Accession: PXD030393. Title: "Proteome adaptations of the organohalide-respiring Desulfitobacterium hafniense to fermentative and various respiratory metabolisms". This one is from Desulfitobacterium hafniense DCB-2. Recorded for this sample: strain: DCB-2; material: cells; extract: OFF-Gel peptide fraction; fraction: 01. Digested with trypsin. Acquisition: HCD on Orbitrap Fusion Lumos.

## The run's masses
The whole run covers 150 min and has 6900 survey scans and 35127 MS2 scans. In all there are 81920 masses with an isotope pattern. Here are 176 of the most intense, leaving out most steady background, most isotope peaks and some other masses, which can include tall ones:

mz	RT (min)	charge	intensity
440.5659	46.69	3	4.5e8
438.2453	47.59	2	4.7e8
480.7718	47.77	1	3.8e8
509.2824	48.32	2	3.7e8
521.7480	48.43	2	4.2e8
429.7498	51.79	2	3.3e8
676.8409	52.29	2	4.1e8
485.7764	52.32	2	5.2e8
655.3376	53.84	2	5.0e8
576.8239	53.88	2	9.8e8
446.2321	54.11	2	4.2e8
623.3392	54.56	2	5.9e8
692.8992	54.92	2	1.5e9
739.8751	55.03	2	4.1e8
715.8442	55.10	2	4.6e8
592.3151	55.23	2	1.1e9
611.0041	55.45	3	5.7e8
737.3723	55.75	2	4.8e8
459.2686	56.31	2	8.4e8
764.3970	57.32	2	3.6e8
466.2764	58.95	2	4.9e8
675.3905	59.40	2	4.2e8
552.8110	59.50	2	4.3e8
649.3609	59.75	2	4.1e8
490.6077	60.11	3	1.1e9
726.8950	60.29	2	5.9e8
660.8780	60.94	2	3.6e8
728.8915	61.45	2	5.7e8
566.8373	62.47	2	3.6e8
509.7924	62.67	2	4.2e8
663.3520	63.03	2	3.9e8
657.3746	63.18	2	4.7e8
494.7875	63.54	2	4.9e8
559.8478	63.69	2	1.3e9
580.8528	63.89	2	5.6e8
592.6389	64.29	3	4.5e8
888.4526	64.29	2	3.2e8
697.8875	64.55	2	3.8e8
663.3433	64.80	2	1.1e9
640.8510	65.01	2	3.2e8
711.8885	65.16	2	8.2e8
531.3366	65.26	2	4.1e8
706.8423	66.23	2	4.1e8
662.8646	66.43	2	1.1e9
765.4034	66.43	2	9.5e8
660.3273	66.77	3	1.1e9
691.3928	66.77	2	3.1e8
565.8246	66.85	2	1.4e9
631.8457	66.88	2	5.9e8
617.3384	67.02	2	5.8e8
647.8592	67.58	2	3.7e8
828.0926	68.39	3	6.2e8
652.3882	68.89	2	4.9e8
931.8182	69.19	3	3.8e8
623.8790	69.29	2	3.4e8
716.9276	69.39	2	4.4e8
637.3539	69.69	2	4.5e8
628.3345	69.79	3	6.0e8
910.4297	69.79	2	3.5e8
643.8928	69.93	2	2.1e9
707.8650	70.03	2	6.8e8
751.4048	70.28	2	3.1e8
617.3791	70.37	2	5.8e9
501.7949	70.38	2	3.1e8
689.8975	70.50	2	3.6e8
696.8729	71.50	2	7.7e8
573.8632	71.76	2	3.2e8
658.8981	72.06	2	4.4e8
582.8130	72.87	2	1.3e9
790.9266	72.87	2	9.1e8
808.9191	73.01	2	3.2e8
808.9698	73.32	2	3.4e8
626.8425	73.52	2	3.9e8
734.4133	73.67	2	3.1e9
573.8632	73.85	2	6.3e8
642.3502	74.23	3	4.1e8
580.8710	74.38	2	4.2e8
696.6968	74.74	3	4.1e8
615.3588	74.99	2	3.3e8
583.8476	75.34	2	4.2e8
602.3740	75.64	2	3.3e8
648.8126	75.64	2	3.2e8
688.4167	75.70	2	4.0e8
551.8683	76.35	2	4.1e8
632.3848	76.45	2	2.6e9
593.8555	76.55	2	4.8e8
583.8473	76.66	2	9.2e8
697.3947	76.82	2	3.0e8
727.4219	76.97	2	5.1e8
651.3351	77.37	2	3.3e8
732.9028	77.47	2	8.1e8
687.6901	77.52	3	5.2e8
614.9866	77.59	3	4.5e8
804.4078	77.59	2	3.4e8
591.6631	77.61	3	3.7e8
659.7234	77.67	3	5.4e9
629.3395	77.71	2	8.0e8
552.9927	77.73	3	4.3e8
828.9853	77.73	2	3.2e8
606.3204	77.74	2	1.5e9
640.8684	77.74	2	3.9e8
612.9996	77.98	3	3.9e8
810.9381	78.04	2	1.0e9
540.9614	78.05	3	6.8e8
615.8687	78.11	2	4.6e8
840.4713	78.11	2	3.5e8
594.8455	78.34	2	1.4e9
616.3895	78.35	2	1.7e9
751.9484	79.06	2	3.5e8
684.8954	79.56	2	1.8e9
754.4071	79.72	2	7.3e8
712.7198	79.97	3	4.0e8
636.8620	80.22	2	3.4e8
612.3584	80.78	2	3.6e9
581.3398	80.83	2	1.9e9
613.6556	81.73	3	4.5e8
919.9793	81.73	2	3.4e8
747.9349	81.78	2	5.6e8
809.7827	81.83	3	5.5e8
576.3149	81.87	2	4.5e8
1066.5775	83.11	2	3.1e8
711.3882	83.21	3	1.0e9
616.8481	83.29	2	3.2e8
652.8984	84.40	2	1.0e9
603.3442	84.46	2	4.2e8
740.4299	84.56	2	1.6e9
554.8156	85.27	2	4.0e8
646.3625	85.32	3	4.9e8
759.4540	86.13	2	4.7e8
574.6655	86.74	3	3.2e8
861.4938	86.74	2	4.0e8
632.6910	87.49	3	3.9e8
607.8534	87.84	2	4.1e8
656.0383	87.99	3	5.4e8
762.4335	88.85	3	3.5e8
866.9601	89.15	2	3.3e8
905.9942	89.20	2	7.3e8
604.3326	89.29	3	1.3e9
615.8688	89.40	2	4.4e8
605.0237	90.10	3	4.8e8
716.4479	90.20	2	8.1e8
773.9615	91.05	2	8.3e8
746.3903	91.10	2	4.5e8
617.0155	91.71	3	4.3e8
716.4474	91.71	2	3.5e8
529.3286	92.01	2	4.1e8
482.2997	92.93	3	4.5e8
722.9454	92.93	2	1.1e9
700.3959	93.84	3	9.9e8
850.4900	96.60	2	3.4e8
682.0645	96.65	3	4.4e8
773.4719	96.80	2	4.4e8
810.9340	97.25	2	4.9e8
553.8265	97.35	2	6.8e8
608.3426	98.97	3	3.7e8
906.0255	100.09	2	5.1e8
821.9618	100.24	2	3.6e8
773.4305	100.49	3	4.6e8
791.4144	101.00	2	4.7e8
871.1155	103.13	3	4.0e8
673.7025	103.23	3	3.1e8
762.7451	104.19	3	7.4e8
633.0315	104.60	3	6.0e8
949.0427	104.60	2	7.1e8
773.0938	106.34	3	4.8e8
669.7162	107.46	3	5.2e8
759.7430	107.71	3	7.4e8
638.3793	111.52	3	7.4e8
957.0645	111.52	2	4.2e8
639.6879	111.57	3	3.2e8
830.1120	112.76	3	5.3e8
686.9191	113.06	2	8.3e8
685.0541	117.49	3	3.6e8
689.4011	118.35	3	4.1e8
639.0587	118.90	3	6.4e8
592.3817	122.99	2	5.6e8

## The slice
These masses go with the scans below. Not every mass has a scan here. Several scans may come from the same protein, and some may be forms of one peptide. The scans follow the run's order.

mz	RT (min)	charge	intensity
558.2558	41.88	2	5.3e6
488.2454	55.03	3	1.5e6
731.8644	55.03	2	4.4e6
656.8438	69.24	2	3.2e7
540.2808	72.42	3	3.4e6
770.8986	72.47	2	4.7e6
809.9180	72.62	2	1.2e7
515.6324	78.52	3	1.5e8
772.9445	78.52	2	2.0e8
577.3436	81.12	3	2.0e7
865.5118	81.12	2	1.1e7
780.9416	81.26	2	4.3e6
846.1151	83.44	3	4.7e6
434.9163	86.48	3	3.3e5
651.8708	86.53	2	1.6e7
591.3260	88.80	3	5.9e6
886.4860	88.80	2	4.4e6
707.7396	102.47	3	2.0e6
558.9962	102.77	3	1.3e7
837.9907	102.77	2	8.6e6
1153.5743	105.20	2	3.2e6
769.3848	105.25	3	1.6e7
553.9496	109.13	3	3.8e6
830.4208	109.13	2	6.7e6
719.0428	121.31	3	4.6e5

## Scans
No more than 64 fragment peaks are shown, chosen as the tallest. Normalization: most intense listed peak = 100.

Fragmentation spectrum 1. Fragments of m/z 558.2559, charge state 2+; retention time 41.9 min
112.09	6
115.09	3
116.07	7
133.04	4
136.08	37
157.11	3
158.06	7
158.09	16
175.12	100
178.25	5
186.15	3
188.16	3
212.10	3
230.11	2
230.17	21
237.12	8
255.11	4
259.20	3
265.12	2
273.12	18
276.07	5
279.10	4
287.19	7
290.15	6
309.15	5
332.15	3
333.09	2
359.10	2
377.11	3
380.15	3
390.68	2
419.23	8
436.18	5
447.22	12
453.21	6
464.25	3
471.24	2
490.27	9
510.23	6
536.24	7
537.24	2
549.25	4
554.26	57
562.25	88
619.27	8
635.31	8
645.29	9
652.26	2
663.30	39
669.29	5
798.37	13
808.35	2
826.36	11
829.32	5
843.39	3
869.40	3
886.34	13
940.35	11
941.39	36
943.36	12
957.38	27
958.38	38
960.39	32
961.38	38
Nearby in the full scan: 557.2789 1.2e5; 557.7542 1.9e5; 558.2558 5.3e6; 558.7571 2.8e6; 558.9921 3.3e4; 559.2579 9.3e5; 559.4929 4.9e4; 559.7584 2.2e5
Peak labels: 175.12 -> y1+, 562.25 -> b3+, 554.26 -> y4+, 663.30 -> b4+, 136.08 -> imm Y, 941.39 -> b6+, 230.17 -> whole tag, 273.12 -> y2-NH3+, 158.09 -> y1-NH3+, 798.37 -> a5+, 447.22 -> b2+, 826.36 -> b5+, 645.29 -> b4-H2O+, 635.31 -> a4+, 237.12 -> int TY-CO, 419.23 -> a2+, 287.19 -> b1+, 536.24 -> y4-H2O+, 290.15 -> y2+, 453.21 -> y3+, 112.09 -> imm R-NH3, 436.18 -> y3-NH3+, 669.29 -> y5+, 829.32 -> y6+, 276.07 -> int C[Carbamidomethyl]D, 133.04 -> imm C(cam), 279.10 -> int YD, 549.25 -> precursor-H2O++, 377.11 -> int C[Carbamidomethyl]DT, 380.15 -> int DTY, 259.20 -> a1+, 157.11 -> y1-H2O+, 537.24 -> y4-NH3+, 359.10 -> int C[Carbamidomethyl]DT-H2O, 652.26 -> y5-NH3+, 265.12 -> int TY, 808.35 -> b5-H2O+
ID: [TMT6plex]-GC[Carbamidomethyl]DTYDR
Estimated confidence: 99%

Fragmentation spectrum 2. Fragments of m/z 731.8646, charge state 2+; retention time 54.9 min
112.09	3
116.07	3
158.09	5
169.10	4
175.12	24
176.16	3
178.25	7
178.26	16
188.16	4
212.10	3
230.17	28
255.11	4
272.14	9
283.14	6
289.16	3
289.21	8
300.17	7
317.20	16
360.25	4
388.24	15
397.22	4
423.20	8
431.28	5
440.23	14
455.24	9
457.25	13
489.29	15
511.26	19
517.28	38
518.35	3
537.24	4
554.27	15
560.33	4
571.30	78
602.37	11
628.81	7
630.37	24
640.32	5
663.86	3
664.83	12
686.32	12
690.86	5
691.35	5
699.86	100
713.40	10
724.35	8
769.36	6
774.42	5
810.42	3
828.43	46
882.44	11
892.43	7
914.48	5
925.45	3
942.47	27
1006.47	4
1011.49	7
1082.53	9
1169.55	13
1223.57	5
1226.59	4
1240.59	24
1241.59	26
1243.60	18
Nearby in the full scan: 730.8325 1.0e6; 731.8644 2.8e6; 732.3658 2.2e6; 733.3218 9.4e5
Peak labels: 699.86 -> precursor-CH4SO++, 571.30 -> y5+, 828.43 -> b6-CH4SO+, 517.28 -> b3+, 230.17 -> whole tag, 942.47 -> b7-CH4SO+, 630.37 -> b4+, 175.12 -> y1+, 317.20 -> b1+, 554.27 -> y5-NH3+, 388.24 -> b2+, 489.29 -> a3+, 440.23 -> y4-NH3+, 457.25 -> y4+, 686.32 -> y6+, 882.44 -> y8-CH4SO+, 602.37 -> a4+, 713.40 -> b5-CH4SO+, 1082.53 -> y10-CH4SO+, 272.14 -> y2-NH3+, 289.21 -> a1+, 1011.49 -> y9-CH4SO+, 892.43 -> b6+, 769.36 -> y7-CH4SO+, 283.14 -> int NPA, 158.09 -> y1-NH3+, 360.25 -> a2+, 1006.47 -> b7+, 289.16 -> y2+, 112.09 -> imm R-NH3
ID: [TMT6plex]-SAELM[Oxidation]DNPANR
Estimated confidence: 99%

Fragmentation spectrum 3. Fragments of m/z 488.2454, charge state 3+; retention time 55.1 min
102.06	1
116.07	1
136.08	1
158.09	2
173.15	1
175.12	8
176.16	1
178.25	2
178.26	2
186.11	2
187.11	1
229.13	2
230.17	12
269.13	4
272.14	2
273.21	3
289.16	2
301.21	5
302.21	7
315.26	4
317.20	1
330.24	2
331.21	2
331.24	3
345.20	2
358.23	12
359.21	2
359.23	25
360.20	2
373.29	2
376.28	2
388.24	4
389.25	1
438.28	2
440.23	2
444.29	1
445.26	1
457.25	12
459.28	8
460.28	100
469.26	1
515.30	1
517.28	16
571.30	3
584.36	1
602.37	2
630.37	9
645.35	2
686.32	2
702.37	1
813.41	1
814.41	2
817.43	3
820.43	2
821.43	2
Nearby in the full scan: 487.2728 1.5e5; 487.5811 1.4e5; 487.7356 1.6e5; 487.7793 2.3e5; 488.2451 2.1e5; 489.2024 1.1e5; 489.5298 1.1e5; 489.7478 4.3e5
The same neutral mass as scan 2, at another charge and at about the same time. Shared peaks include that scan's b2+, b3+, b4+, y1+, y2+, y4+, y5+ and y6+.
Peak labels: 517.28 -> b3+, 230.17 -> whole tag, 457.25 -> y4+, 630.37 -> b4+, 175.12 -> y1+, 388.24 -> b2+, 571.30 -> y5+, 158.09 -> y1-NH3+, 360.20 -> y3+, 686.32 -> y6+, 440.23 -> y4-NH3+, 602.37 -> a4+, 229.13 -> y4++, 289.16 -> y2+, 272.14 -> y2-NH3+, 317.20 -> b1+, 102.06 -> imm E
ID: [TMT6plex]-SAELM[Oxidation]DNPANR
Estimated confidence: 99%

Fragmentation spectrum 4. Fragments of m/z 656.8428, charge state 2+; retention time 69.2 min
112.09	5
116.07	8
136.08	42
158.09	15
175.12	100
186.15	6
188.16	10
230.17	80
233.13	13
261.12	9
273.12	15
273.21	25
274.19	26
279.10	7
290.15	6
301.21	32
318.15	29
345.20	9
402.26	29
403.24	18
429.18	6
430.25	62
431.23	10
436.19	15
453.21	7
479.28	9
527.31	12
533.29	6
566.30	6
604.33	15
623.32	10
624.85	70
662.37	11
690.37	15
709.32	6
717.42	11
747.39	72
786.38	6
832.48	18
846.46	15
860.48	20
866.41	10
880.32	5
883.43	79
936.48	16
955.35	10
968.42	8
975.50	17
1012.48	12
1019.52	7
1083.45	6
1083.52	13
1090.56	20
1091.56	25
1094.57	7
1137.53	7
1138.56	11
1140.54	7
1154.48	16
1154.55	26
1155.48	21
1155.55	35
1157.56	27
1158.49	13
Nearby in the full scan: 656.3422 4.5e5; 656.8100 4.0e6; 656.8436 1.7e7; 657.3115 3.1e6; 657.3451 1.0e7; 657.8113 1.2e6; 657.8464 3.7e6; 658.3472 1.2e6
Peak labels: 175.12 -> y1+, 230.17 -> whole tag, 883.43 -> y7+, 747.39 -> b5+, 430.25 -> b2+, 136.08 -> imm Y, 301.21 -> b1+, 402.26 -> a2+, 318.15 -> int PYG, 273.21 -> a1+, 860.48 -> b6+, 832.48 -> a6+, 158.09 -> y1-NH3+, 436.19 -> y3-NH3+, 690.37 -> b4+, 273.12 -> y2-NH3+, 233.13 -> int PY-CO, 1012.48 -> y8+, 527.31 -> b3+, 662.37 -> a4+, 1138.56 -> b8+, 866.41 -> y7-NH3+, 623.32 -> y5+, 431.23 -> int PYGI, 261.12 -> int PY, 453.21 -> y3+, 279.10 -> int YD, 290.15 -> y2+, 786.38 -> y6+, 566.30 -> y4+, 709.32 -> int PYGIYD, 112.09 -> imm R-NH3
ID: [TMT6plex]-AEPYGIYDR
Estimated confidence: 99%

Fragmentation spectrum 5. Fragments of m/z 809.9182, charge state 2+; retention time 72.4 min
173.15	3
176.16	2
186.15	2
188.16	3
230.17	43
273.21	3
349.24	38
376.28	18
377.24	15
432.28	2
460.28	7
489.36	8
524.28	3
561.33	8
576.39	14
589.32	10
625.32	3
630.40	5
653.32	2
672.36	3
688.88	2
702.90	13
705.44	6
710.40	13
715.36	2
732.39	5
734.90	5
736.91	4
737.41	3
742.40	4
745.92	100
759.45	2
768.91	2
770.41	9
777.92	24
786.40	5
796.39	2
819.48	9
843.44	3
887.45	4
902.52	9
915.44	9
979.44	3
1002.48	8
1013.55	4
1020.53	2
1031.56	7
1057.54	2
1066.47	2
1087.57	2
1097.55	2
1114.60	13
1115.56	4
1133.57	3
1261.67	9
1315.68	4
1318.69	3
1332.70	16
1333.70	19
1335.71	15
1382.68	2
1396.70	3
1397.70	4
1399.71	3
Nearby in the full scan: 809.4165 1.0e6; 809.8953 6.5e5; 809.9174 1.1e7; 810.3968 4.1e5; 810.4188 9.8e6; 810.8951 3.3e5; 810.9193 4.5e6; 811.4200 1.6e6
Peak labels: 230.17 -> whole tag, 349.24 -> a1+, 777.92 -> precursor-CH4SO++, 376.28 -> y1+, 377.24 -> b1+, 576.39 -> y3+, 589.32 -> b3-CH4SO+, 902.52 -> y6-CH4SO+, 819.48 -> y5+, 489.36 -> y2+, 460.28 -> b2-CH4SO+, 1031.56 -> y7-CH4SO+, 705.44 -> y4+, 625.32 -> a3+, 979.44 -> b6-CH4SO+, 524.28 -> b2+, 653.32 -> b3+, 1066.47 -> b7-CH4SO+
ID: [TMT6plex]-FM[Oxidation]EM[Oxidation]NESLK[TMT6plex]
Estimated confidence: 99%

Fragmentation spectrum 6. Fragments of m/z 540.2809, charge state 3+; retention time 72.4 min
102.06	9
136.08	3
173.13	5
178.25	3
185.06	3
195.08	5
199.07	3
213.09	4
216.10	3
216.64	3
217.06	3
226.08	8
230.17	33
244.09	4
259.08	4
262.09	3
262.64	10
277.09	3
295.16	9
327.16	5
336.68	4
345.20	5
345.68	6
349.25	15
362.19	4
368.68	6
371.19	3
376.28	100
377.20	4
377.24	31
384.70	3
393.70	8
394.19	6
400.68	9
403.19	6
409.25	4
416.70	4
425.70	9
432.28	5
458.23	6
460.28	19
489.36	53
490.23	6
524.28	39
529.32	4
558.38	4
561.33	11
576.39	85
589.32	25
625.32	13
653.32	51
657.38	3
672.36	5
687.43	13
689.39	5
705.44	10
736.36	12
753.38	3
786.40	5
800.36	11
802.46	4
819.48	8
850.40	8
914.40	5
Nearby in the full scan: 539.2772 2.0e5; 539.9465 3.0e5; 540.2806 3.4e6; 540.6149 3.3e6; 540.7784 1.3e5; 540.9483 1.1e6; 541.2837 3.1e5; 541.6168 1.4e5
The same neutral mass as scan 5, at another charge and at about the same time. The peaks in common include scan 5's b1+, b2+, b3+, y1+, y2+, y3+, y4+ and y5+.
Peak labels: 376.28 -> y1+, 576.39 -> y3+, 489.36 -> y2+, 653.32 -> b3+, 524.28 -> b2+, 230.17 -> whole tag, 377.24 -> b1+, 589.32 -> b3-CH4SO+, 460.28 -> b2-CH4SO+, 349.25 -> a1+, 625.32 -> a3+, 687.43 -> y4-H2O+, 736.36 -> b4-CH4SO+, 800.36 -> b4+, 705.44 -> y4+, 102.06 -> imm E, 819.48 -> y5+, 850.40 -> b5-CH4SO+, 226.08 -> int NE-H2O, 914.40 -> b5+, 244.09 -> int NE, 558.38 -> y3-H2O+, 259.08 -> int M[Oxidation]E-H2O, 802.46 -> y5-NH3+, 277.09 -> int M[Oxidation]E, 262.09 -> int M[Oxidation]N, 216.10 -> int NE-CO
ID: [TMT6plex]-FM[Oxidation]EM[Oxidation]NESLK[TMT6plex]
Estimated confidence: 99%

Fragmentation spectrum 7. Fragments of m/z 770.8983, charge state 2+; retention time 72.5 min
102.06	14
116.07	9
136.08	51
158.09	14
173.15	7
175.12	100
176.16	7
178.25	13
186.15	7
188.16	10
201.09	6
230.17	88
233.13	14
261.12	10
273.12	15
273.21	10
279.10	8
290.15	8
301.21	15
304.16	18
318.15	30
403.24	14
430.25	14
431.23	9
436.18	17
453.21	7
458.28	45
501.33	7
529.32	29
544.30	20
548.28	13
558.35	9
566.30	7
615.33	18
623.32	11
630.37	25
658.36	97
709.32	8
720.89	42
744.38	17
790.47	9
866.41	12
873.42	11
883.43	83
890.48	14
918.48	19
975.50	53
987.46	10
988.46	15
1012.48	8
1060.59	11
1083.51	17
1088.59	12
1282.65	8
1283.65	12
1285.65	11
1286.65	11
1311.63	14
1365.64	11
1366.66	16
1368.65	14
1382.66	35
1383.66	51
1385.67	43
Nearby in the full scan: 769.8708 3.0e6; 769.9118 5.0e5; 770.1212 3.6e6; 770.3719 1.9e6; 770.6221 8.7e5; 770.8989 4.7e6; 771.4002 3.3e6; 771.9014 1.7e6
Against scan 4, the neutral mass is about 228.11 Da heavier. Recurring here: that scan's y1+, y2+, y3+, y4+, y5+, y7+ and y8+. Shifted by that mass: that scan's b1+ to 529.32 (b2+ here), b2+ to 658.36 (b3+ here), b4+ to 918.48 (b5+ here), b5+ to 975.50 (b6+ here), b6+ to 1088.59 (b7+ here).
Peak labels: 175.12 -> y1+, 658.36 -> b3+, 230.17 -> whole tag, 883.43 -> y7+, 975.50 -> b6+, 136.08 -> imm Y, 458.28 -> b1+, 318.15 -> int PYG, 529.32 -> b2+, 630.37 -> a3+, 918.48 -> b5+, 436.18 -> y3-NH3+, 1083.51 -> y9+, 273.12 -> y2-NH3+, 102.06 -> imm E, 158.09 -> y1-NH3+, 233.13 -> int PY-CO, 890.48 -> a5+, 1088.59 -> b7+, 866.41 -> y7-NH3+, 1060.59 -> a7+, 623.32 -> y5+, 261.12 -> int PY, 431.23 -> int PYGI, 279.10 -> int YD, 1012.48 -> y8+, 290.15 -> y2+, 709.32 -> int PYGIYD, 453.21 -> y3+, 566.30 -> y4+, 501.33 -> a2+, 201.09 -> int AE
ID: [TMT6plex]-K[Succinyl]AEPYGIYDR
Estimated confidence: 90%

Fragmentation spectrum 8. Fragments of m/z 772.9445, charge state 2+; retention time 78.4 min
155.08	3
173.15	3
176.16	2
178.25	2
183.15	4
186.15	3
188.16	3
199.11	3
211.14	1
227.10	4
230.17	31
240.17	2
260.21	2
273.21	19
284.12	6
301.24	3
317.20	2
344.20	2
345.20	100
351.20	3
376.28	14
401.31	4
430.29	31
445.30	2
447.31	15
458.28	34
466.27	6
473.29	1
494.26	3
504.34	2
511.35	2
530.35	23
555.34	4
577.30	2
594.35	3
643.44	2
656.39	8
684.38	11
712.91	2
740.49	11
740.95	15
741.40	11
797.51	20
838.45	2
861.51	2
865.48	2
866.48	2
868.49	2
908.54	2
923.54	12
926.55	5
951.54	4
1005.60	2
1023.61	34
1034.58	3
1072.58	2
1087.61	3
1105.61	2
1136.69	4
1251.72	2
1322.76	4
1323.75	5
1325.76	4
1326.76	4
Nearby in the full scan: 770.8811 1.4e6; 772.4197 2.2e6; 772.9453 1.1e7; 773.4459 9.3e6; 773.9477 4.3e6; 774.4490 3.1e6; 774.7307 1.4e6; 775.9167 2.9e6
Peak labels: 345.20 -> b1+, 1023.61 -> y8-CH4SO+, 458.28 -> b2+, 430.29 -> a2+, 230.17 -> whole tag, 530.35 -> y3-CH4SO+, 797.51 -> y6-CH4SO+, 740.95 -> precursor-CH4SO++, 447.31 -> y2+, 376.28 -> y1+, 923.54 -> a7+, 741.40 -> b5+, 740.49 -> y5-CH4SO+, 684.38 -> b4+, 656.39 -> a4+, 284.12 -> int PEG, 926.55 -> y7-CH4SO+, 555.34 -> b3+, 227.10 -> int PE, 1136.69 -> y9-CH4SO+, 951.54 -> b7+, 183.15 -> int IP-CO, 1087.61 -> y8+, 1034.58 -> b8-CH4SO+, 155.08 -> int GP, 494.26 -> int PEGPI, 199.11 -> int PE-CO, 594.35 -> y3+, 317.20 -> a1+, 838.45 -> b6+, 643.44 -> y4-CH4SO+, 861.51 -> y6+, 1105.61 -> b9-CH4SO+, 211.14 -> int IP
ID: [TMT6plex]-DIPEGPIM[Oxidation]AK[TMT6plex]
Estimated confidence: 99%

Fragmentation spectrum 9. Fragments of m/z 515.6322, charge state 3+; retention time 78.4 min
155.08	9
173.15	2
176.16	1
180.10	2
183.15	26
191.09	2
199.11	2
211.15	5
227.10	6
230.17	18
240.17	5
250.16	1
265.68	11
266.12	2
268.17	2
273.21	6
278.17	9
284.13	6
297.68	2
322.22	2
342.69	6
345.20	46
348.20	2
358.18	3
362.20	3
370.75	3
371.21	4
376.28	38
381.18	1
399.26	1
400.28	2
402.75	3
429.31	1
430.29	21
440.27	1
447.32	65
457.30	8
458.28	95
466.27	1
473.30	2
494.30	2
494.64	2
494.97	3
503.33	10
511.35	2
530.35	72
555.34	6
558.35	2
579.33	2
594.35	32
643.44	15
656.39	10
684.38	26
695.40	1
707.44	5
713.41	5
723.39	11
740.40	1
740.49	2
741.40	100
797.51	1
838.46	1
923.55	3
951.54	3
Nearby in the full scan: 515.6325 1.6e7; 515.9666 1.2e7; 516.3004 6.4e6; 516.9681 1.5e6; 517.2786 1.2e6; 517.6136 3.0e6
Same neutral mass as scan 8, in a different charge state and at about the same time. The peaks in common include that scan's b3+, b4+, b5+, b6+, b7+, y1+, y2+ and y3+.
Peak labels: 741.40 -> b5+, 458.28 -> b2+, 530.35 -> y3-CH4SO+, 447.32 -> y2+, 345.20 -> b1+, 376.28 -> y1+, 594.35 -> y3+, 684.38 -> b4+, 183.15 -> int IP-CO, 430.29 -> a2+, 230.17 -> whole tag, 643.44 -> y4-CH4SO+, 265.68 -> y3-CH4SO++, 723.39 -> b5-H2O+, 656.39 -> a4+, 155.08 -> int GP, 227.10 -> int PE, 284.13 -> int PEG, 555.34 -> b3+, 707.44 -> y4+, 211.15 -> int IP, 713.41 -> a5+, 494.97 -> precursor-CH4SO+++ 2nd isotope, 923.55 -> a7+, 358.18 -> int PIM[Oxidation], 951.54 -> b7+, 402.75 -> y5++, 370.75 -> y5-CH4SO++, 297.68 -> y3++, 494.64 -> precursor-CH4SO+++ isotope, 740.49 -> y5-CH4SO+, 268.17 -> int GPI, 494.30 -> precursor-CH4SO+++, 199.11 -> int PE-CO, 266.12 -> int PEG-H2O, 838.46 -> b6+, 440.27 -> b2-H2O+, 381.18 -> int PEGP, 797.51 -> y6-CH4SO+, 429.31 -> y2-H2O+
ID: [TMT6plex]-DIPEGPIM[Oxidation]AK[TMT6plex]
Estimated confidence: 99%

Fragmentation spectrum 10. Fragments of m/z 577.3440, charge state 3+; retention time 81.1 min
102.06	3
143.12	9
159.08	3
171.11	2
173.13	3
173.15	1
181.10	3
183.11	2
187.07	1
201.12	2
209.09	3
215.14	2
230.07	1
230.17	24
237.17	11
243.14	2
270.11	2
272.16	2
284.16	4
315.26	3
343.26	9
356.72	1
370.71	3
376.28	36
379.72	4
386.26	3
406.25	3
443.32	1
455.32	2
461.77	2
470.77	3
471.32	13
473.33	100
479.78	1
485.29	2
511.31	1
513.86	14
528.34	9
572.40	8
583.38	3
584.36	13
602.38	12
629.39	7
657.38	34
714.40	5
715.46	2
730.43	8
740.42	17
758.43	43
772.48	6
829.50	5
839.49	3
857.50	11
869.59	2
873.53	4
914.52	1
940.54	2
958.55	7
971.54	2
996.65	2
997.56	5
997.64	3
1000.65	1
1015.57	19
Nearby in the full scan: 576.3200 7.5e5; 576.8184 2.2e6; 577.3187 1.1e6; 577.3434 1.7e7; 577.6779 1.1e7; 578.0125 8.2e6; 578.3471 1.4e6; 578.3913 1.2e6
Peak labels: 473.33 -> y2+, 758.43 -> b5+, 376.28 -> y1+, 657.38 -> b4+, 230.17 -> whole tag, 1015.57 -> b8+, 740.42 -> b5-H2O+, 584.36 -> y3-H2O+, 471.32 -> b2+, 602.38 -> y3+, 857.50 -> b6+, 237.17 -> y2++, 343.26 -> b1+, 143.12 -> int GI-CO, 528.34 -> b3+, 730.43 -> a5+, 629.39 -> a4+, 958.55 -> b7+, 772.48 -> y5+, 997.56 -> b8-H2O+, 829.50 -> a6+, 873.53 -> y6+, 315.26 -> a1+, 839.49 -> b6-H2O+, 173.13 -> int TV-CO, 102.06 -> imm E, 159.08 -> int TG, 171.11 -> int GI, 715.46 -> y4+, 183.11 -> int TV-H2O, 272.16 -> int TGI, 455.32 -> y2-H2O+, 940.54 -> b7-H2O+, 201.12 -> int TV, 215.14 -> int IE-CO, 243.14 -> int IE, 511.31 -> b3-NH3+, 443.32 -> a2+, 187.07 -> int GE
ID: [TMT6plex]-LQGETVTGIEPK[TMT6plex]
Estimated confidence: 99%

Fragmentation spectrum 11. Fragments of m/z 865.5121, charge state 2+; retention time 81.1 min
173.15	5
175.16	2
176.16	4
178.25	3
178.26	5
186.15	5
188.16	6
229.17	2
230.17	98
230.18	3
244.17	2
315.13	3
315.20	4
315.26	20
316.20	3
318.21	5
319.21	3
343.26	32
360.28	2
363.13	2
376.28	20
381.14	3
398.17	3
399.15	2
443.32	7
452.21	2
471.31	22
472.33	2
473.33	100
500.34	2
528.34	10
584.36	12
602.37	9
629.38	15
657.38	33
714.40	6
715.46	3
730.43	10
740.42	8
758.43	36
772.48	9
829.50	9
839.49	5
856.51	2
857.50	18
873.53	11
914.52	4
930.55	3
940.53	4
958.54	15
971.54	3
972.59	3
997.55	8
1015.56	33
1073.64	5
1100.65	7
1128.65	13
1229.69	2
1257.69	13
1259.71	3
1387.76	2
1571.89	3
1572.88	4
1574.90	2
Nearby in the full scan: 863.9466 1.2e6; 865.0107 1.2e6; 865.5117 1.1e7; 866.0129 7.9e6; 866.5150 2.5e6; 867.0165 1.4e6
Same neutral mass as scan 10, in a different charge state and at about the same time. The peaks in common include that scan's b7+, b8+, y1+, y2+, y3+, y4+, y5+ and y6+.
Peak labels: 473.33 -> y2+, 230.17 -> whole tag, 758.43 -> b5+, 657.38 -> b4+, 1015.56 -> b8+, 343.26 -> b1+, 471.31 -> b2+, 376.28 -> y1+, 315.26 -> a1+, 857.50 -> b6+, 629.38 -> a4+, 958.54 -> b7+, 1257.69 -> b10+, 1128.65 -> b9+, 584.36 -> y3-H2O+, 873.53 -> y6+, 730.43 -> a5+, 528.34 -> b3+, 602.37 -> y3+, 772.48 -> y5+, 829.50 -> a6+, 997.55 -> b8-H2O+, 740.42 -> b5-H2O+, 1100.65 -> a9+, 443.32 -> a2+, 839.49 -> b6-H2O+, 1073.64 -> y8+, 940.53 -> b7-H2O+, 715.46 -> y4+, 930.55 -> a7+, 1259.71 -> y10+, 315.13 -> int QGE, 972.59 -> y7+, 856.51 -> precursor-H2O++, 1229.69 -> a10+, 1387.76 -> y11+, 500.34 -> a3+
ID: [TMT6plex]-LQGETVTGIEPK[TMT6plex]
Estimated confidence: 99%

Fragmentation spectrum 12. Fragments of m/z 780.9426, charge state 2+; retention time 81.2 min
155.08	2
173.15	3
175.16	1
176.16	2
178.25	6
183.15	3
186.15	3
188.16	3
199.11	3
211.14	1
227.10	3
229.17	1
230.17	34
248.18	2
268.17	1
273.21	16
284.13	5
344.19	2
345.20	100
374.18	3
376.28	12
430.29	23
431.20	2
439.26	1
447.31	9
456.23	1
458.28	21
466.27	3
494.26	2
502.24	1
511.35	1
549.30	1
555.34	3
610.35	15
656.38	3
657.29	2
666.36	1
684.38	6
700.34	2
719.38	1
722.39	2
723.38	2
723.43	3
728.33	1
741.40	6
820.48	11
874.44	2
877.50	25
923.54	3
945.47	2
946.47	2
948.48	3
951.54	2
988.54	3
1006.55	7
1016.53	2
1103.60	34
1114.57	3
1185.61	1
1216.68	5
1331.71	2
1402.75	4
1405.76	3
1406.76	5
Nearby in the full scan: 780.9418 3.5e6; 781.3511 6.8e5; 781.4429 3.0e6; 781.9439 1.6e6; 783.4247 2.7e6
Against scan 9, the neutral mass is about 16.00 Da heavier. Shared peaks include that scan's b1+, b2+, b3+, b4+, b5+, b7+, y1+ and y2+. Moved by the same mass: scan 9's y3+ to 610.35, y4+ to 723.43.
Peak labels: 345.20 -> b1+, 1103.60 -> y8+, 230.17 -> whole tag, 877.50 -> y6+, 430.29 -> a2+, 458.28 -> b2+, 610.35 -> y3+, 376.28 -> y1+, 820.48 -> y5+, 447.31 -> y2+, 1006.55 -> y7+, 741.40 -> b5+, 684.38 -> b4+, 284.13 -> int PEG, 1216.68 -> y9+, 656.38 -> a4+, 1114.57 -> b8+, 555.34 -> b3+, 723.43 -> y4+, 199.11 -> int PE-CO, 183.15 -> int IP-CO, 374.18 -> int PIM[Dioxidation], 227.10 -> int PE, 923.54 -> a7+, 988.54 -> y7-H2O+, 155.08 -> int GP, 431.20 -> int GPIM[Dioxidation], 723.38 -> b5-H2O+, 494.26 -> int PEGPI, 951.54 -> b7+, 657.29 -> int PEGPIM[Dioxidation], 1185.61 -> b9+, 666.36 -> b4-H2O+, 439.26 -> y6++, 268.17 -> int GPI, 211.14 -> int IP
ID: [TMT6plex]-DIPEGPIM[Dioxidation]AK[TMT6plex]
Estimated confidence: 90%

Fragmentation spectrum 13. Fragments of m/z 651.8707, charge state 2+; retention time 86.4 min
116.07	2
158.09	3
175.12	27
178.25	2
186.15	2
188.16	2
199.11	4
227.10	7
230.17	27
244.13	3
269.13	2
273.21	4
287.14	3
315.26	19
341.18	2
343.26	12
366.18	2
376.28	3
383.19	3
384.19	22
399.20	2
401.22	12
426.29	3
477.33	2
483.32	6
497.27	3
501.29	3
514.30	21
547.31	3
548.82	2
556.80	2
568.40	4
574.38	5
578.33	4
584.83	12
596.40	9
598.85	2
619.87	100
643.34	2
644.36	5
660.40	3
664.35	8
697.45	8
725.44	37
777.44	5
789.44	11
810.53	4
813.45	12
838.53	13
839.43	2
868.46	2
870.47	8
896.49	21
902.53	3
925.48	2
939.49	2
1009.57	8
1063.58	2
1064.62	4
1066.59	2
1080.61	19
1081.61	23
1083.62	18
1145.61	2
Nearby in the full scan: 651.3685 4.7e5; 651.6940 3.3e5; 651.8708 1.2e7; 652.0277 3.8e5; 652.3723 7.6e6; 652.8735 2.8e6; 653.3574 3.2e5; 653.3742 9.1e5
Peak labels: 619.87 -> precursor-CH4SO++, 725.44 -> b5-CH4SO+, 175.12 -> y1+, 230.17 -> whole tag, 384.19 -> y3-NH3+, 896.49 -> y8-CH4SO+, 514.30 -> y4+, 315.26 -> a1+, 838.53 -> b6-CH4SO+, 813.45 -> y7+, 401.22 -> y3+, 343.26 -> b1+, 789.44 -> b5+, 596.40 -> b4-CH4SO+, 483.32 -> b3-CH4SO+, 1064.62 -> b8-CH4SO+, 902.53 -> b6+, 426.29 -> b2-CH4SO+, 158.09 -> y1-NH3+, 287.14 -> y2-NH3+, 660.40 -> b4+, 547.31 -> b3+, 497.27 -> y4-NH3+, 643.34 -> y5+
ID: [TMT6plex]-LM[Oxidation]GLEIPER
Estimated confidence: 99%

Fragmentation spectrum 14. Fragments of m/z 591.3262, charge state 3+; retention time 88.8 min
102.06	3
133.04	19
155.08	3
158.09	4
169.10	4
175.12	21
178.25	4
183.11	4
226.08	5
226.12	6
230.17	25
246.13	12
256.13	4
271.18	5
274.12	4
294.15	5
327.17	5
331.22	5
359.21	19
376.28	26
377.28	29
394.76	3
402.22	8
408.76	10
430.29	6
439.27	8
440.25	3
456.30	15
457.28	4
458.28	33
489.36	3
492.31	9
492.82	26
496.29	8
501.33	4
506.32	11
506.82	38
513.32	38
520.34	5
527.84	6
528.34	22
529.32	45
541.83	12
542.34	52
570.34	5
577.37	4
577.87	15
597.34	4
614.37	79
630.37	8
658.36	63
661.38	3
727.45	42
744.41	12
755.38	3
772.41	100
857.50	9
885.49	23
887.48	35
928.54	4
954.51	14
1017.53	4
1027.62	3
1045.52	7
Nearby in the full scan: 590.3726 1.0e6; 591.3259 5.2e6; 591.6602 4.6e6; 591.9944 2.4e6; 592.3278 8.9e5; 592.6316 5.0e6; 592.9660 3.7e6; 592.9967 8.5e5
Peak labels: 772.41 -> b5+, 614.37 -> y6+, 658.36 -> b4+, 529.32 -> b3+, 727.45 -> y7+, 513.32 -> y5+, 887.48 -> y8+, 458.28 -> b2+, 230.17 -> whole tag, 885.49 -> b6+, 175.12 -> y1+, 359.21 -> b1+, 133.04 -> imm C(cam), 456.30 -> y4+, 246.13 -> int LC[Carbamidomethyl]-CO, 744.41 -> a5+, 857.50 -> a6+, 630.37 -> a4+, 439.27 -> y4-NH3+, 496.29 -> y5-NH3+, 1045.52 -> b7+, 430.29 -> a2+, 226.12 -> int GPA, 327.17 -> int TGPA, 331.22 -> a1+, 271.18 -> y2-NH3+, 169.10 -> int PA, 274.12 -> int LC[Carbamidomethyl], 1017.53 -> a7+, 501.33 -> a3+, 256.13 -> int TGP, 597.34 -> y6-NH3+, 158.09 -> y1-NH3+, 102.06 -> imm E, 155.08 -> int GP, 755.38 -> b5-NH3+
ID: [TMT6plex]-EVAENLC[Carbamidomethyl]ITGPALR
Estimated confidence: 99%

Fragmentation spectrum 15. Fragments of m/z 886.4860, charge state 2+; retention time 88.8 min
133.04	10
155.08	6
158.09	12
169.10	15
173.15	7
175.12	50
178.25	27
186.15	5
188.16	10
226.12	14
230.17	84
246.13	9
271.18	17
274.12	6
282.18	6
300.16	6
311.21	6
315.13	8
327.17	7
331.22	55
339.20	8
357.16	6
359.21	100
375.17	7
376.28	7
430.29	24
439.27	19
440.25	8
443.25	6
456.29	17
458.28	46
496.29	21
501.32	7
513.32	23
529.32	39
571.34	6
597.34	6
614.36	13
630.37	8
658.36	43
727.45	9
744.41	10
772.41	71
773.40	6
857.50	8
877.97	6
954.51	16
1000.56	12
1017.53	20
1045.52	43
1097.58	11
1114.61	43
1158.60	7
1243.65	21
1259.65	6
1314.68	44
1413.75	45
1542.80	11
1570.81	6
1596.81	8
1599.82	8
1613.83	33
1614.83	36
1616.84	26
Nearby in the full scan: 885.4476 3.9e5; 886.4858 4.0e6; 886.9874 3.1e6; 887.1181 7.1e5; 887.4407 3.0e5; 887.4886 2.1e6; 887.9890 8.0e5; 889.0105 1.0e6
Same neutral mass as scan 14, in a different charge state and at about the same time. Recurring here: scan 14's b4+, b5+, b7+, y1+, y4+, y5+, y6+ and y7+.
Peak labels: 359.21 -> b1+, 230.17 -> whole tag, 772.41 -> b5+, 331.22 -> a1+, 175.12 -> y1+, 458.28 -> b2+, 1314.68 -> y12+, 1045.52 -> b7+, 1114.61 -> y10+, 658.36 -> b4+, 529.32 -> b3+, 430.29 -> a2+, 513.32 -> y5+, 1243.65 -> y11+, 496.29 -> y5-NH3+, 1017.53 -> a7+, 439.27 -> y4-NH3+, 456.29 -> y4+, 271.18 -> y2-NH3+, 169.10 -> int PA, 226.12 -> int GPA, 614.36 -> y6+, 1000.56 -> y9+, 158.09 -> y1-NH3+, 1097.58 -> y10-NH3+, 133.04 -> imm C(cam), 744.41 -> a5+, 727.45 -> y7+, 246.13 -> int LC[Carbamidomethyl]-CO, 630.37 -> a4+, 315.13 -> int AEN, 339.20 -> int GPAL, 327.17 -> int TGPA, 1158.60 -> b8+, 501.32 -> a3+, 375.17 -> int C[Carbamidomethyl]IT, 155.08 -> int GP, 597.34 -> y6-NH3+, 274.12 -> int LC[Carbamidomethyl], 357.16 -> int C[Carbamidomethyl]IT-H2O, 877.97 -> precursor-NH3++, 282.18 -> int PAL, 300.16 -> int VAE, 1259.65 -> b9+
ID: [TMT6plex]-EVAENLC[Carbamidomethyl]ITGPALR
Estimated confidence: 99%

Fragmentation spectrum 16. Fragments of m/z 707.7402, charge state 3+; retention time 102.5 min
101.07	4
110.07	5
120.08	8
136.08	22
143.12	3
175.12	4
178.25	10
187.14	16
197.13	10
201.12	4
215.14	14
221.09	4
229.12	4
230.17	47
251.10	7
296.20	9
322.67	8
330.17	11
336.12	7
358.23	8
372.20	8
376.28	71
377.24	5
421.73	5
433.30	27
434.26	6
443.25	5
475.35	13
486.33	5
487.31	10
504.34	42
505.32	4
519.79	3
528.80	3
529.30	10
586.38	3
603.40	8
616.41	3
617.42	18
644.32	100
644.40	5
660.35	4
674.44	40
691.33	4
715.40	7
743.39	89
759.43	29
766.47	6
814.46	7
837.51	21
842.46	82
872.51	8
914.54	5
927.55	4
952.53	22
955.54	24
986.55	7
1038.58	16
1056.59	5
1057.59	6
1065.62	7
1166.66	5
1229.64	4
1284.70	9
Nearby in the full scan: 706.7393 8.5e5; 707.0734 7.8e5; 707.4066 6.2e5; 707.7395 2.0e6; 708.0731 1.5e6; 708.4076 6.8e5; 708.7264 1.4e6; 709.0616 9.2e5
Peak labels: 644.32 -> b4+, 743.39 -> b5+, 842.46 -> b6+, 376.28 -> y1+, 230.17 -> whole tag, 504.34 -> y2+, 674.44 -> y4+, 955.54 -> b7+, 952.53 -> y6+, 136.08 -> imm Y, 837.51 -> y5+, 617.42 -> y3+, 1038.58 -> b8-H2O+, 187.14 -> int LT-CO, 215.14 -> int LT, 330.17 -> int TLD, 487.31 -> y2-NH3+, 529.30 -> b3+, 197.13 -> int LT-H2O, 1284.70 -> b10+, 358.23 -> b1+, 1065.62 -> y7+, 814.46 -> a6+, 715.40 -> a5+, 336.12 -> int DYG, 1166.66 -> y8+, 443.25 -> int LTLD, 486.33 -> y2-H2O+, 1056.59 -> b8+, 201.12 -> int LD-CO, 229.12 -> int LD, 101.07 -> imm Q, 927.55 -> a7+, 221.09 -> int YG
ID: [TMT6plex]-QGNDVVLTLDYGLQK[TMT6plex]
Estimated confidence: 99%
Further peaks fit a co-eluting peptide: [TMT6plex]-FGPLDLNAGDQYQVK[TMT6plex]/3 at m/z 708.39, with 434.26 -> b2+, 475.35 -> y2+, 603.40 -> y3+, 644.40 -> b4+, 759.43 -> b5+, 766.47 -> y4+, 872.51 -> b6+, 986.55 -> b7+, 1057.59 -> b8+, 1229.64 -> b10+

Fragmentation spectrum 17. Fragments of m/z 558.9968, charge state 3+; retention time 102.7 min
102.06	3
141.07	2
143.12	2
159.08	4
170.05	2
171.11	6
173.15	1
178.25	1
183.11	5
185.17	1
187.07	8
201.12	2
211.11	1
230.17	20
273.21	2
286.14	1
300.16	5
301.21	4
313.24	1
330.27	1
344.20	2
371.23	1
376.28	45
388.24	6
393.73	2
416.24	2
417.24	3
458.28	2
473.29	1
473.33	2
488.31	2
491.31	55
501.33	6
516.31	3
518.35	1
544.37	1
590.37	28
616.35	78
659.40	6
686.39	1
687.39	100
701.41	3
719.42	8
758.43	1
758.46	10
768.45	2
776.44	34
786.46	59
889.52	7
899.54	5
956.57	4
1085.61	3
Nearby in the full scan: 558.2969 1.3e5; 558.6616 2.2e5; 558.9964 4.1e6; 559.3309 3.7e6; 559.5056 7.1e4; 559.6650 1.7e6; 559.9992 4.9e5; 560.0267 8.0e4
Peak labels: 687.39 -> b5+, 616.35 -> b4+, 786.46 -> b6+, 491.31 -> y2+, 376.28 -> y1+, 776.44 -> y5+, 590.37 -> y3+, 230.17 -> whole tag, 758.46 -> a6+, 187.07 -> int DA, 719.42 -> y4+, 889.52 -> y6+, 659.40 -> a5+, 501.33 -> b3+, 388.24 -> b2+, 171.11 -> int AV, 183.11 -> int SL-H2O, 300.16 -> int LDA, 899.54 -> b7+, 159.08 -> int DA-CO, 301.21 -> b1+, 956.57 -> b8+, 102.06 -> imm E, 1085.61 -> b9+, 701.41 -> y4-H2O+, 201.12 -> int SL, 473.33 -> a3+, 143.12 -> int AV-CO, 273.21 -> a1+, 768.45 -> b6-H2O+, 758.43 -> y5-H2O+, 473.29 -> y2-H2O+, 286.14 -> int DAV
ID: [TMT6plex]-ASLDAVLGEVDK[TMT6plex]
Estimated confidence: 99%

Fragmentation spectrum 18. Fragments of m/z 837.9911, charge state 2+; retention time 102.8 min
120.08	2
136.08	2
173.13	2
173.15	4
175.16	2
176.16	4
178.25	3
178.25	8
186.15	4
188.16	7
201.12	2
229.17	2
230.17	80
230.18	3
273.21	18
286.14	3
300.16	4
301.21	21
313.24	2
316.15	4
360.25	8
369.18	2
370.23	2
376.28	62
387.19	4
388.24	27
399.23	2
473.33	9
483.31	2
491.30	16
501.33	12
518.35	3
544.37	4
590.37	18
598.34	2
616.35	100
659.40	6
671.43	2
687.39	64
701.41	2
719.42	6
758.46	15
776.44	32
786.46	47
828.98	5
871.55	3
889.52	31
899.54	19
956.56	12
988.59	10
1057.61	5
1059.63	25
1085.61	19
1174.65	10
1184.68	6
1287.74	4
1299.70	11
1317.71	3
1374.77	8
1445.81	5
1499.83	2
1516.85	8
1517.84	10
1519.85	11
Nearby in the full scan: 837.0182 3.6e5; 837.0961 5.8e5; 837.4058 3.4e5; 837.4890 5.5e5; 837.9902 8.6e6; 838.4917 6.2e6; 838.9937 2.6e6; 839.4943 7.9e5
Same neutral mass as scan 17, in a different charge state and at about the same time. Recurring here: scan 17's b8+, b9+, y1+, y2+, y3+, y4+, y5+ and y6+.
Peak labels: 616.35 -> b4+, 230.17 -> whole tag, 687.39 -> b5+, 376.28 -> y1+, 786.46 -> b6+, 776.44 -> y5+, 889.52 -> y6+, 388.24 -> b2+, 1059.63 -> y8+, 301.21 -> b1+, 1085.61 -> b9+, 899.54 -> b7+, 273.21 -> a1+, 590.37 -> y3+, 491.30 -> y2+, 758.46 -> a6+, 956.56 -> b8+, 501.33 -> b3+, 1299.70 -> b11+, 988.59 -> y7+, 1174.65 -> y9+, 473.33 -> a3+, 360.25 -> a2+, 1374.77 -> y11+, 1184.68 -> b10+, 659.40 -> a5+, 719.42 -> y4+, 1057.61 -> a9+, 828.98 -> precursor-H2O++, 316.15 -> int SLD, 300.16 -> int LDA, 387.19 -> int SLDA, 1287.74 -> y10+, 286.14 -> int DAV, 871.55 -> a7+, 399.23 -> int LDAV, 173.13 -> int SL-CO, 483.31 -> b3-H2O+, 201.12 -> int SL, 598.34 -> b4-H2O+, 370.23 -> b2-H2O+, 701.41 -> y4-H2O+
ID: [TMT6plex]-ASLDAVLGEVDK[TMT6plex]
Estimated confidence: 99%

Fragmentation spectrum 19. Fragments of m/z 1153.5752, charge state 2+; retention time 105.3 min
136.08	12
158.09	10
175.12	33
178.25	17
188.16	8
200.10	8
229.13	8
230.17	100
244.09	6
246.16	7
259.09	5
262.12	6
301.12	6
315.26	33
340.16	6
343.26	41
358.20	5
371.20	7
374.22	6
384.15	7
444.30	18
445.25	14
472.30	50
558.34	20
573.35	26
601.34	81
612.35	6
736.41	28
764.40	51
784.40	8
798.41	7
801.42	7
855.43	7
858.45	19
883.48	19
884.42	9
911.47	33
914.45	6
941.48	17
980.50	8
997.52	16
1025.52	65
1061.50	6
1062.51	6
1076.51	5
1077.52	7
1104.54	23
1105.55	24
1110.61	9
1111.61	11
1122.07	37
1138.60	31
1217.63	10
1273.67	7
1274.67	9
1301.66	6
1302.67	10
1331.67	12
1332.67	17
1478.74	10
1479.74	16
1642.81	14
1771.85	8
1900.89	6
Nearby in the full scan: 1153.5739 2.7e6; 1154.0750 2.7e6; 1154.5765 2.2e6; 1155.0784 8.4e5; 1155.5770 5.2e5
Peak labels: 230.17 -> whole tag, 601.34 -> b3+, 1025.52 -> b6+, 764.40 -> b4+, 472.30 -> b2+, 343.26 -> b1+, 911.47 -> b5+, 315.26 -> a1+, 175.12 -> y1+, 1138.60 -> b7+, 736.41 -> a4+, 573.35 -> a3+, 1105.55 -> y10-CH4SO+ isotope, 1104.54 -> y10-CH4SO+, 558.34 -> y5+, 858.45 -> y8+, 883.48 -> a5+, 444.30 -> a2+, 941.48 -> y9-CH4SO+, 1332.67 -> y12-CH4SO+ isotope, 1479.74 -> y13-CH4SO+ isotope, 997.52 -> a6+, 445.25 -> y4+, 136.08 -> imm Y, 1331.67 -> y12-CH4SO+, 1111.61 -> a7+ isotope, 1478.74 -> y13-CH4SO+, 1217.63 -> y11-CH4SO+, 158.09 -> y1-NH3+, 1110.61 -> a7+, 1274.67 -> a8+ isotope, 784.40 -> y7-NH3+, 200.10 -> int AQ, 229.13 -> y2-NH3+, 246.16 -> y2+, 1273.67 -> a8+, 801.42 -> y7+, 1301.66 -> b8+, 374.22 -> y3+, 244.09 -> int NE, 262.12 -> int FN, 301.12 -> int GNE, 259.09 -> int EE
ID: [TMT6plex]-LEEYFNIYM[Oxidation]GNEIAQAR
Estimated confidence: 99%

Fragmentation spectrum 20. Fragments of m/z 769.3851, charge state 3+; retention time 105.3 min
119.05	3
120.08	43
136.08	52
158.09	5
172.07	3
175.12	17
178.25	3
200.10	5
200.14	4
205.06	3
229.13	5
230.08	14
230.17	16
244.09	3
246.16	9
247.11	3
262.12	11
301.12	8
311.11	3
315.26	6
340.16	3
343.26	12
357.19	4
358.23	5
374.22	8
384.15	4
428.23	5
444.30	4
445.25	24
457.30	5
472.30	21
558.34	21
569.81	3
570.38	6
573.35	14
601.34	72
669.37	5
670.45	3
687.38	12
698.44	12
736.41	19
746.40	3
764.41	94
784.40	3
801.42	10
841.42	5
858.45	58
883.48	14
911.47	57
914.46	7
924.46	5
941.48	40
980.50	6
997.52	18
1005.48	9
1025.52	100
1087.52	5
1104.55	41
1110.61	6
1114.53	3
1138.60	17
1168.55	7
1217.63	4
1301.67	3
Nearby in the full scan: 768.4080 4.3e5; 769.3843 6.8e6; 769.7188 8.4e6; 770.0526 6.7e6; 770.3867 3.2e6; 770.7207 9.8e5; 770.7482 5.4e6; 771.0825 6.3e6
The same neutral mass as scan 19, in a different charge state and at about the same time. Shared peaks include scan 19's b8+, y1+, y2+, y3+, y4+, y5+, y7+ and y8+.
Peak labels: 1025.52 -> b6+, 764.41 -> b4+, 601.34 -> b3+, 858.45 -> y8+, 911.47 -> b5+, 136.08 -> imm Y, 120.08 -> imm F, 1104.55 -> y10-CH4SO+, 941.48 -> y9-CH4SO+, 445.25 -> y4+, 472.30 -> b2+, 558.34 -> y5+, 736.41 -> a4+, 997.52 -> a6+, 175.12 -> y1+, 1138.60 -> b7+, 230.17 -> whole tag, 883.48 -> a5+, 573.35 -> a3+, 343.26 -> b1+, 687.38 -> y6+, 262.12 -> int FN, 801.42 -> y7+, 1005.48 -> y9+, 246.16 -> y2+, 301.12 -> int GNE, 374.22 -> y3+, 1168.55 -> y10+, 315.26 -> a1+, 1110.61 -> a7+, 841.42 -> y8-NH3+, 229.13 -> y2-NH3+, 158.09 -> y1-NH3+, 428.23 -> y4-NH3+, 669.37 -> y6-H2O+, 200.10 -> int AQ, 444.30 -> a2+, 357.19 -> y3-NH3+, 1217.63 -> y11-CH4SO+, 746.40 -> b4-H2O+, 784.40 -> y7-NH3+, 244.09 -> int NE, 311.11 -> int YM[Oxidation], 205.06 -> int M[Oxidation]G, 1301.67 -> b8+, 172.07 -> int GN
ID: [TMT6plex]-LEEYFNIYM[Oxidation]GNEIAQAR
Estimated confidence: 99%

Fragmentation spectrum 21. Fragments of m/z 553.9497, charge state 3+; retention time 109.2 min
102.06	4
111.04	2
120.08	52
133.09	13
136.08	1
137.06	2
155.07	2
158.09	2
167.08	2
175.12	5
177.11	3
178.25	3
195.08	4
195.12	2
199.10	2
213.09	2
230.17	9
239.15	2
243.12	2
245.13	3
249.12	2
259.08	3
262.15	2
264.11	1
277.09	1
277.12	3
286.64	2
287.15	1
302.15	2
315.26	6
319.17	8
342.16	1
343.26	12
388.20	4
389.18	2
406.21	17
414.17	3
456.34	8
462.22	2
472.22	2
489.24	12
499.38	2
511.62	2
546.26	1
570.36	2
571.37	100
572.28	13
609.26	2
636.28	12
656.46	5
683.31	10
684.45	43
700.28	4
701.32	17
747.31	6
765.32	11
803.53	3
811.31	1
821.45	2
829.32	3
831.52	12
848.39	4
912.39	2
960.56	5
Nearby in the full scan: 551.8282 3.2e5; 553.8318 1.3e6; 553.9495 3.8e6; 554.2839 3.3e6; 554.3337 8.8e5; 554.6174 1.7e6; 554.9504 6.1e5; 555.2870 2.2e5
Peak labels: 571.37 -> b3+, 120.08 -> imm F, 684.45 -> b4+, 406.21 -> y4+, 343.26 -> b1+, 636.28 -> y6-CH4SO+, 489.24 -> y5-CH4SO+, 831.52 -> b5+, 765.32 -> y7-CH4SO+, 230.17 -> whole tag, 319.17 -> y3+, 456.34 -> b2+, 315.26 -> a1+, 960.56 -> b6+, 175.12 -> y1+, 656.46 -> a4+, 102.06 -> imm E, 388.20 -> y4-H2O+, 700.28 -> y6+, 803.53 -> a5+, 259.08 -> int EM[Oxidation]-H2O, 277.12 -> int FE, 245.13 -> y2-NH3+, 829.32 -> y7+, 158.09 -> y1-NH3+, 389.18 -> y4-NH3+, 302.15 -> y3-NH3+, 249.12 -> int FE-CO, 262.15 -> y2+, 912.39 -> y8-CH4SO+, 277.09 -> int EM[Oxidation], 811.31 -> y7-H2O+
ID: [TMT6plex]-ILDLFEM[Oxidation]M[Oxidation]SGSR
Estimated confidence: 99%

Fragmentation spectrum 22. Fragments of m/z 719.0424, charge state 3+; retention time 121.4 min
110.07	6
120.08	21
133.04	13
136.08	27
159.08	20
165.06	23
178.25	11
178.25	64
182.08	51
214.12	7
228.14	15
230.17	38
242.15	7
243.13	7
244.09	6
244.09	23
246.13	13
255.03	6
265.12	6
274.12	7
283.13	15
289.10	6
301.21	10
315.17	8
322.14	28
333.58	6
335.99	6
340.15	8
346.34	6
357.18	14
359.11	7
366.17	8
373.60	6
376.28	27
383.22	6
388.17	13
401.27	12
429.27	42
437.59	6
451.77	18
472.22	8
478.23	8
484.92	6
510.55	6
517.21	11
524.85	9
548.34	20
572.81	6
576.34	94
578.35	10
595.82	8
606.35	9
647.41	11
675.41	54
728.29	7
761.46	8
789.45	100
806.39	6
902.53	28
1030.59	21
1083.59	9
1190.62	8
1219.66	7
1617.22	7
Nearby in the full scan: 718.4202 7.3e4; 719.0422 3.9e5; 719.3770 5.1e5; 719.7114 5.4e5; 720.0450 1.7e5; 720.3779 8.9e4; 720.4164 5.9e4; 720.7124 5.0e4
Peak labels: 789.45 -> b6+, 576.34 -> b4+, 675.41 -> b5+, 182.08 -> y1+, 429.27 -> b3+, 230.17 -> whole tag, 902.53 -> b7+, 322.14 -> y3-H2O+, 136.08 -> imm Y, 244.09 -> int NE, 1030.59 -> b8+, 120.08 -> imm F, 159.08 -> int GT, 548.34 -> a4+, 228.14 -> int NL, 283.13 -> y2+, 357.18 -> int LNE, 388.17 -> int C[Carbamidomethyl]LN, 133.04 -> imm C(cam), 246.13 -> int C[Carbamidomethyl]L-CO, 401.27 -> a3+, 647.41 -> a5+, 517.21 -> int C[Carbamidomethyl]LNE, 301.21 -> b1+, 761.46 -> a6+, 315.17 -> int GVGT, 478.23 -> y5-H2O+, 340.15 -> y3+, 1190.62 -> b9+, 214.12 -> int VN, 274.12 -> int C[Carbamidomethyl]L, 243.13 -> int EI, 242.15 -> int LQ, 265.12 -> y2-H2O+, 289.10 -> int QC[Carbamidomethyl]
ID: [TMT6plex]-AGAFVNLQC[Carbamidomethyl]LNEIGVGTY
Estimated confidence: 99%

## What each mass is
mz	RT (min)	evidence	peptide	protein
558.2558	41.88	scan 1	[TMT6plex]-GC[Carbamidomethyl]DTYDR	nuoD
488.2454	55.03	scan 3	[TMT6plex]-SAELM[Oxidation]DNPANR	Peptidoglycan glycosyltransferase (B8FS73)
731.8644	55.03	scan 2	[TMT6plex]-SAELM[Oxidation]DNPANR	Peptidoglycan glycosyltransferase (B8FS73)
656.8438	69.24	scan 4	[TMT6plex]-AEPYGIYDR	nuoD
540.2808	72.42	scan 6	[TMT6plex]-FM[Oxidation]EM[Oxidation]NESLK[TMT6plex]	nuoD
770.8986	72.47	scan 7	[TMT6plex]-K[Succinyl]AEPYGIYDR	nuoD
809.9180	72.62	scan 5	[TMT6plex]-FM[Oxidation]EM[Oxidation]NESLK[TMT6plex]	nuoD
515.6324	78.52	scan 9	[TMT6plex]-DIPEGPIM[Oxidation]AK[TMT6plex]	nuoD
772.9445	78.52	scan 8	[TMT6plex]-DIPEGPIM[Oxidation]AK[TMT6plex]	nuoD
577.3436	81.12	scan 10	[TMT6plex]-LQGETVTGIEPK[TMT6plex]	nuoD
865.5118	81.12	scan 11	[TMT6plex]-LQGETVTGIEPK[TMT6plex]	nuoD
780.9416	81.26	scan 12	[TMT6plex]-DIPEGPIM[Dioxidation]AK[TMT6plex]	nuoD
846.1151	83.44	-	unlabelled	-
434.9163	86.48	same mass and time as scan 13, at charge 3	[TMT6plex]-LM[Oxidation]GLEIPER	nuoD
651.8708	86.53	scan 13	[TMT6plex]-LM[Oxidation]GLEIPER	nuoD
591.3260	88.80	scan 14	[TMT6plex]-EVAENLC[Carbamidomethyl]ITGPALR	nuoD
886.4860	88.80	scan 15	[TMT6plex]-EVAENLC[Carbamidomethyl]ITGPALR	nuoD
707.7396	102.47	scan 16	[TMT6plex]-QGNDVVLTLDYGLQK[TMT6plex]	Peptidoglycan glycosyltransferase (B8FS73)
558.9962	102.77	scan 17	[TMT6plex]-ASLDAVLGEVDK[TMT6plex]	nuoD
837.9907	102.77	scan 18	[TMT6plex]-ASLDAVLGEVDK[TMT6plex]	nuoD
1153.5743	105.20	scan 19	[TMT6plex]-LEEYFNIYM[Oxidation]GNEIAQAR	nuoD
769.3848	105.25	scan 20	[TMT6plex]-LEEYFNIYM[Oxidation]GNEIAQAR	nuoD
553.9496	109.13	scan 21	[TMT6plex]-ILDLFEM[Oxidation]M[Oxidation]SGSR	nuoD
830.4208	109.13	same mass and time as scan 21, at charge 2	[TMT6plex]-ILDLFEM[Oxidation]M[Oxidation]SGSR	nuoD
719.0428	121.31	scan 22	[TMT6plex]-AGAFVNLQC[Carbamidomethyl]LNEIGVGTY	nuoD

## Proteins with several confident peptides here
- Scans 1, 4, 5, 6, 7, 8, 9, 10, 11, 12, 13, 14, 15, 17, 18, 19, 20, 21 and 22: 12 peptides of NADH-quinone oxidoreductase subunit D (nuoD, Q24UB8). These scans cover residues 33-44, 90-98, 142-153, 187-203, 213-226, 236-245, 255-261, 266-274, 282-291, 333-350 and 359-370 of its 370 residues.
- Scans 2, 3 and 16: 2 peptides of Peptidoglycan glycosyltransferase (Dhaf_3845, B8FS73). These scans cover residues 31-41 and 128-142 of its 472 residues.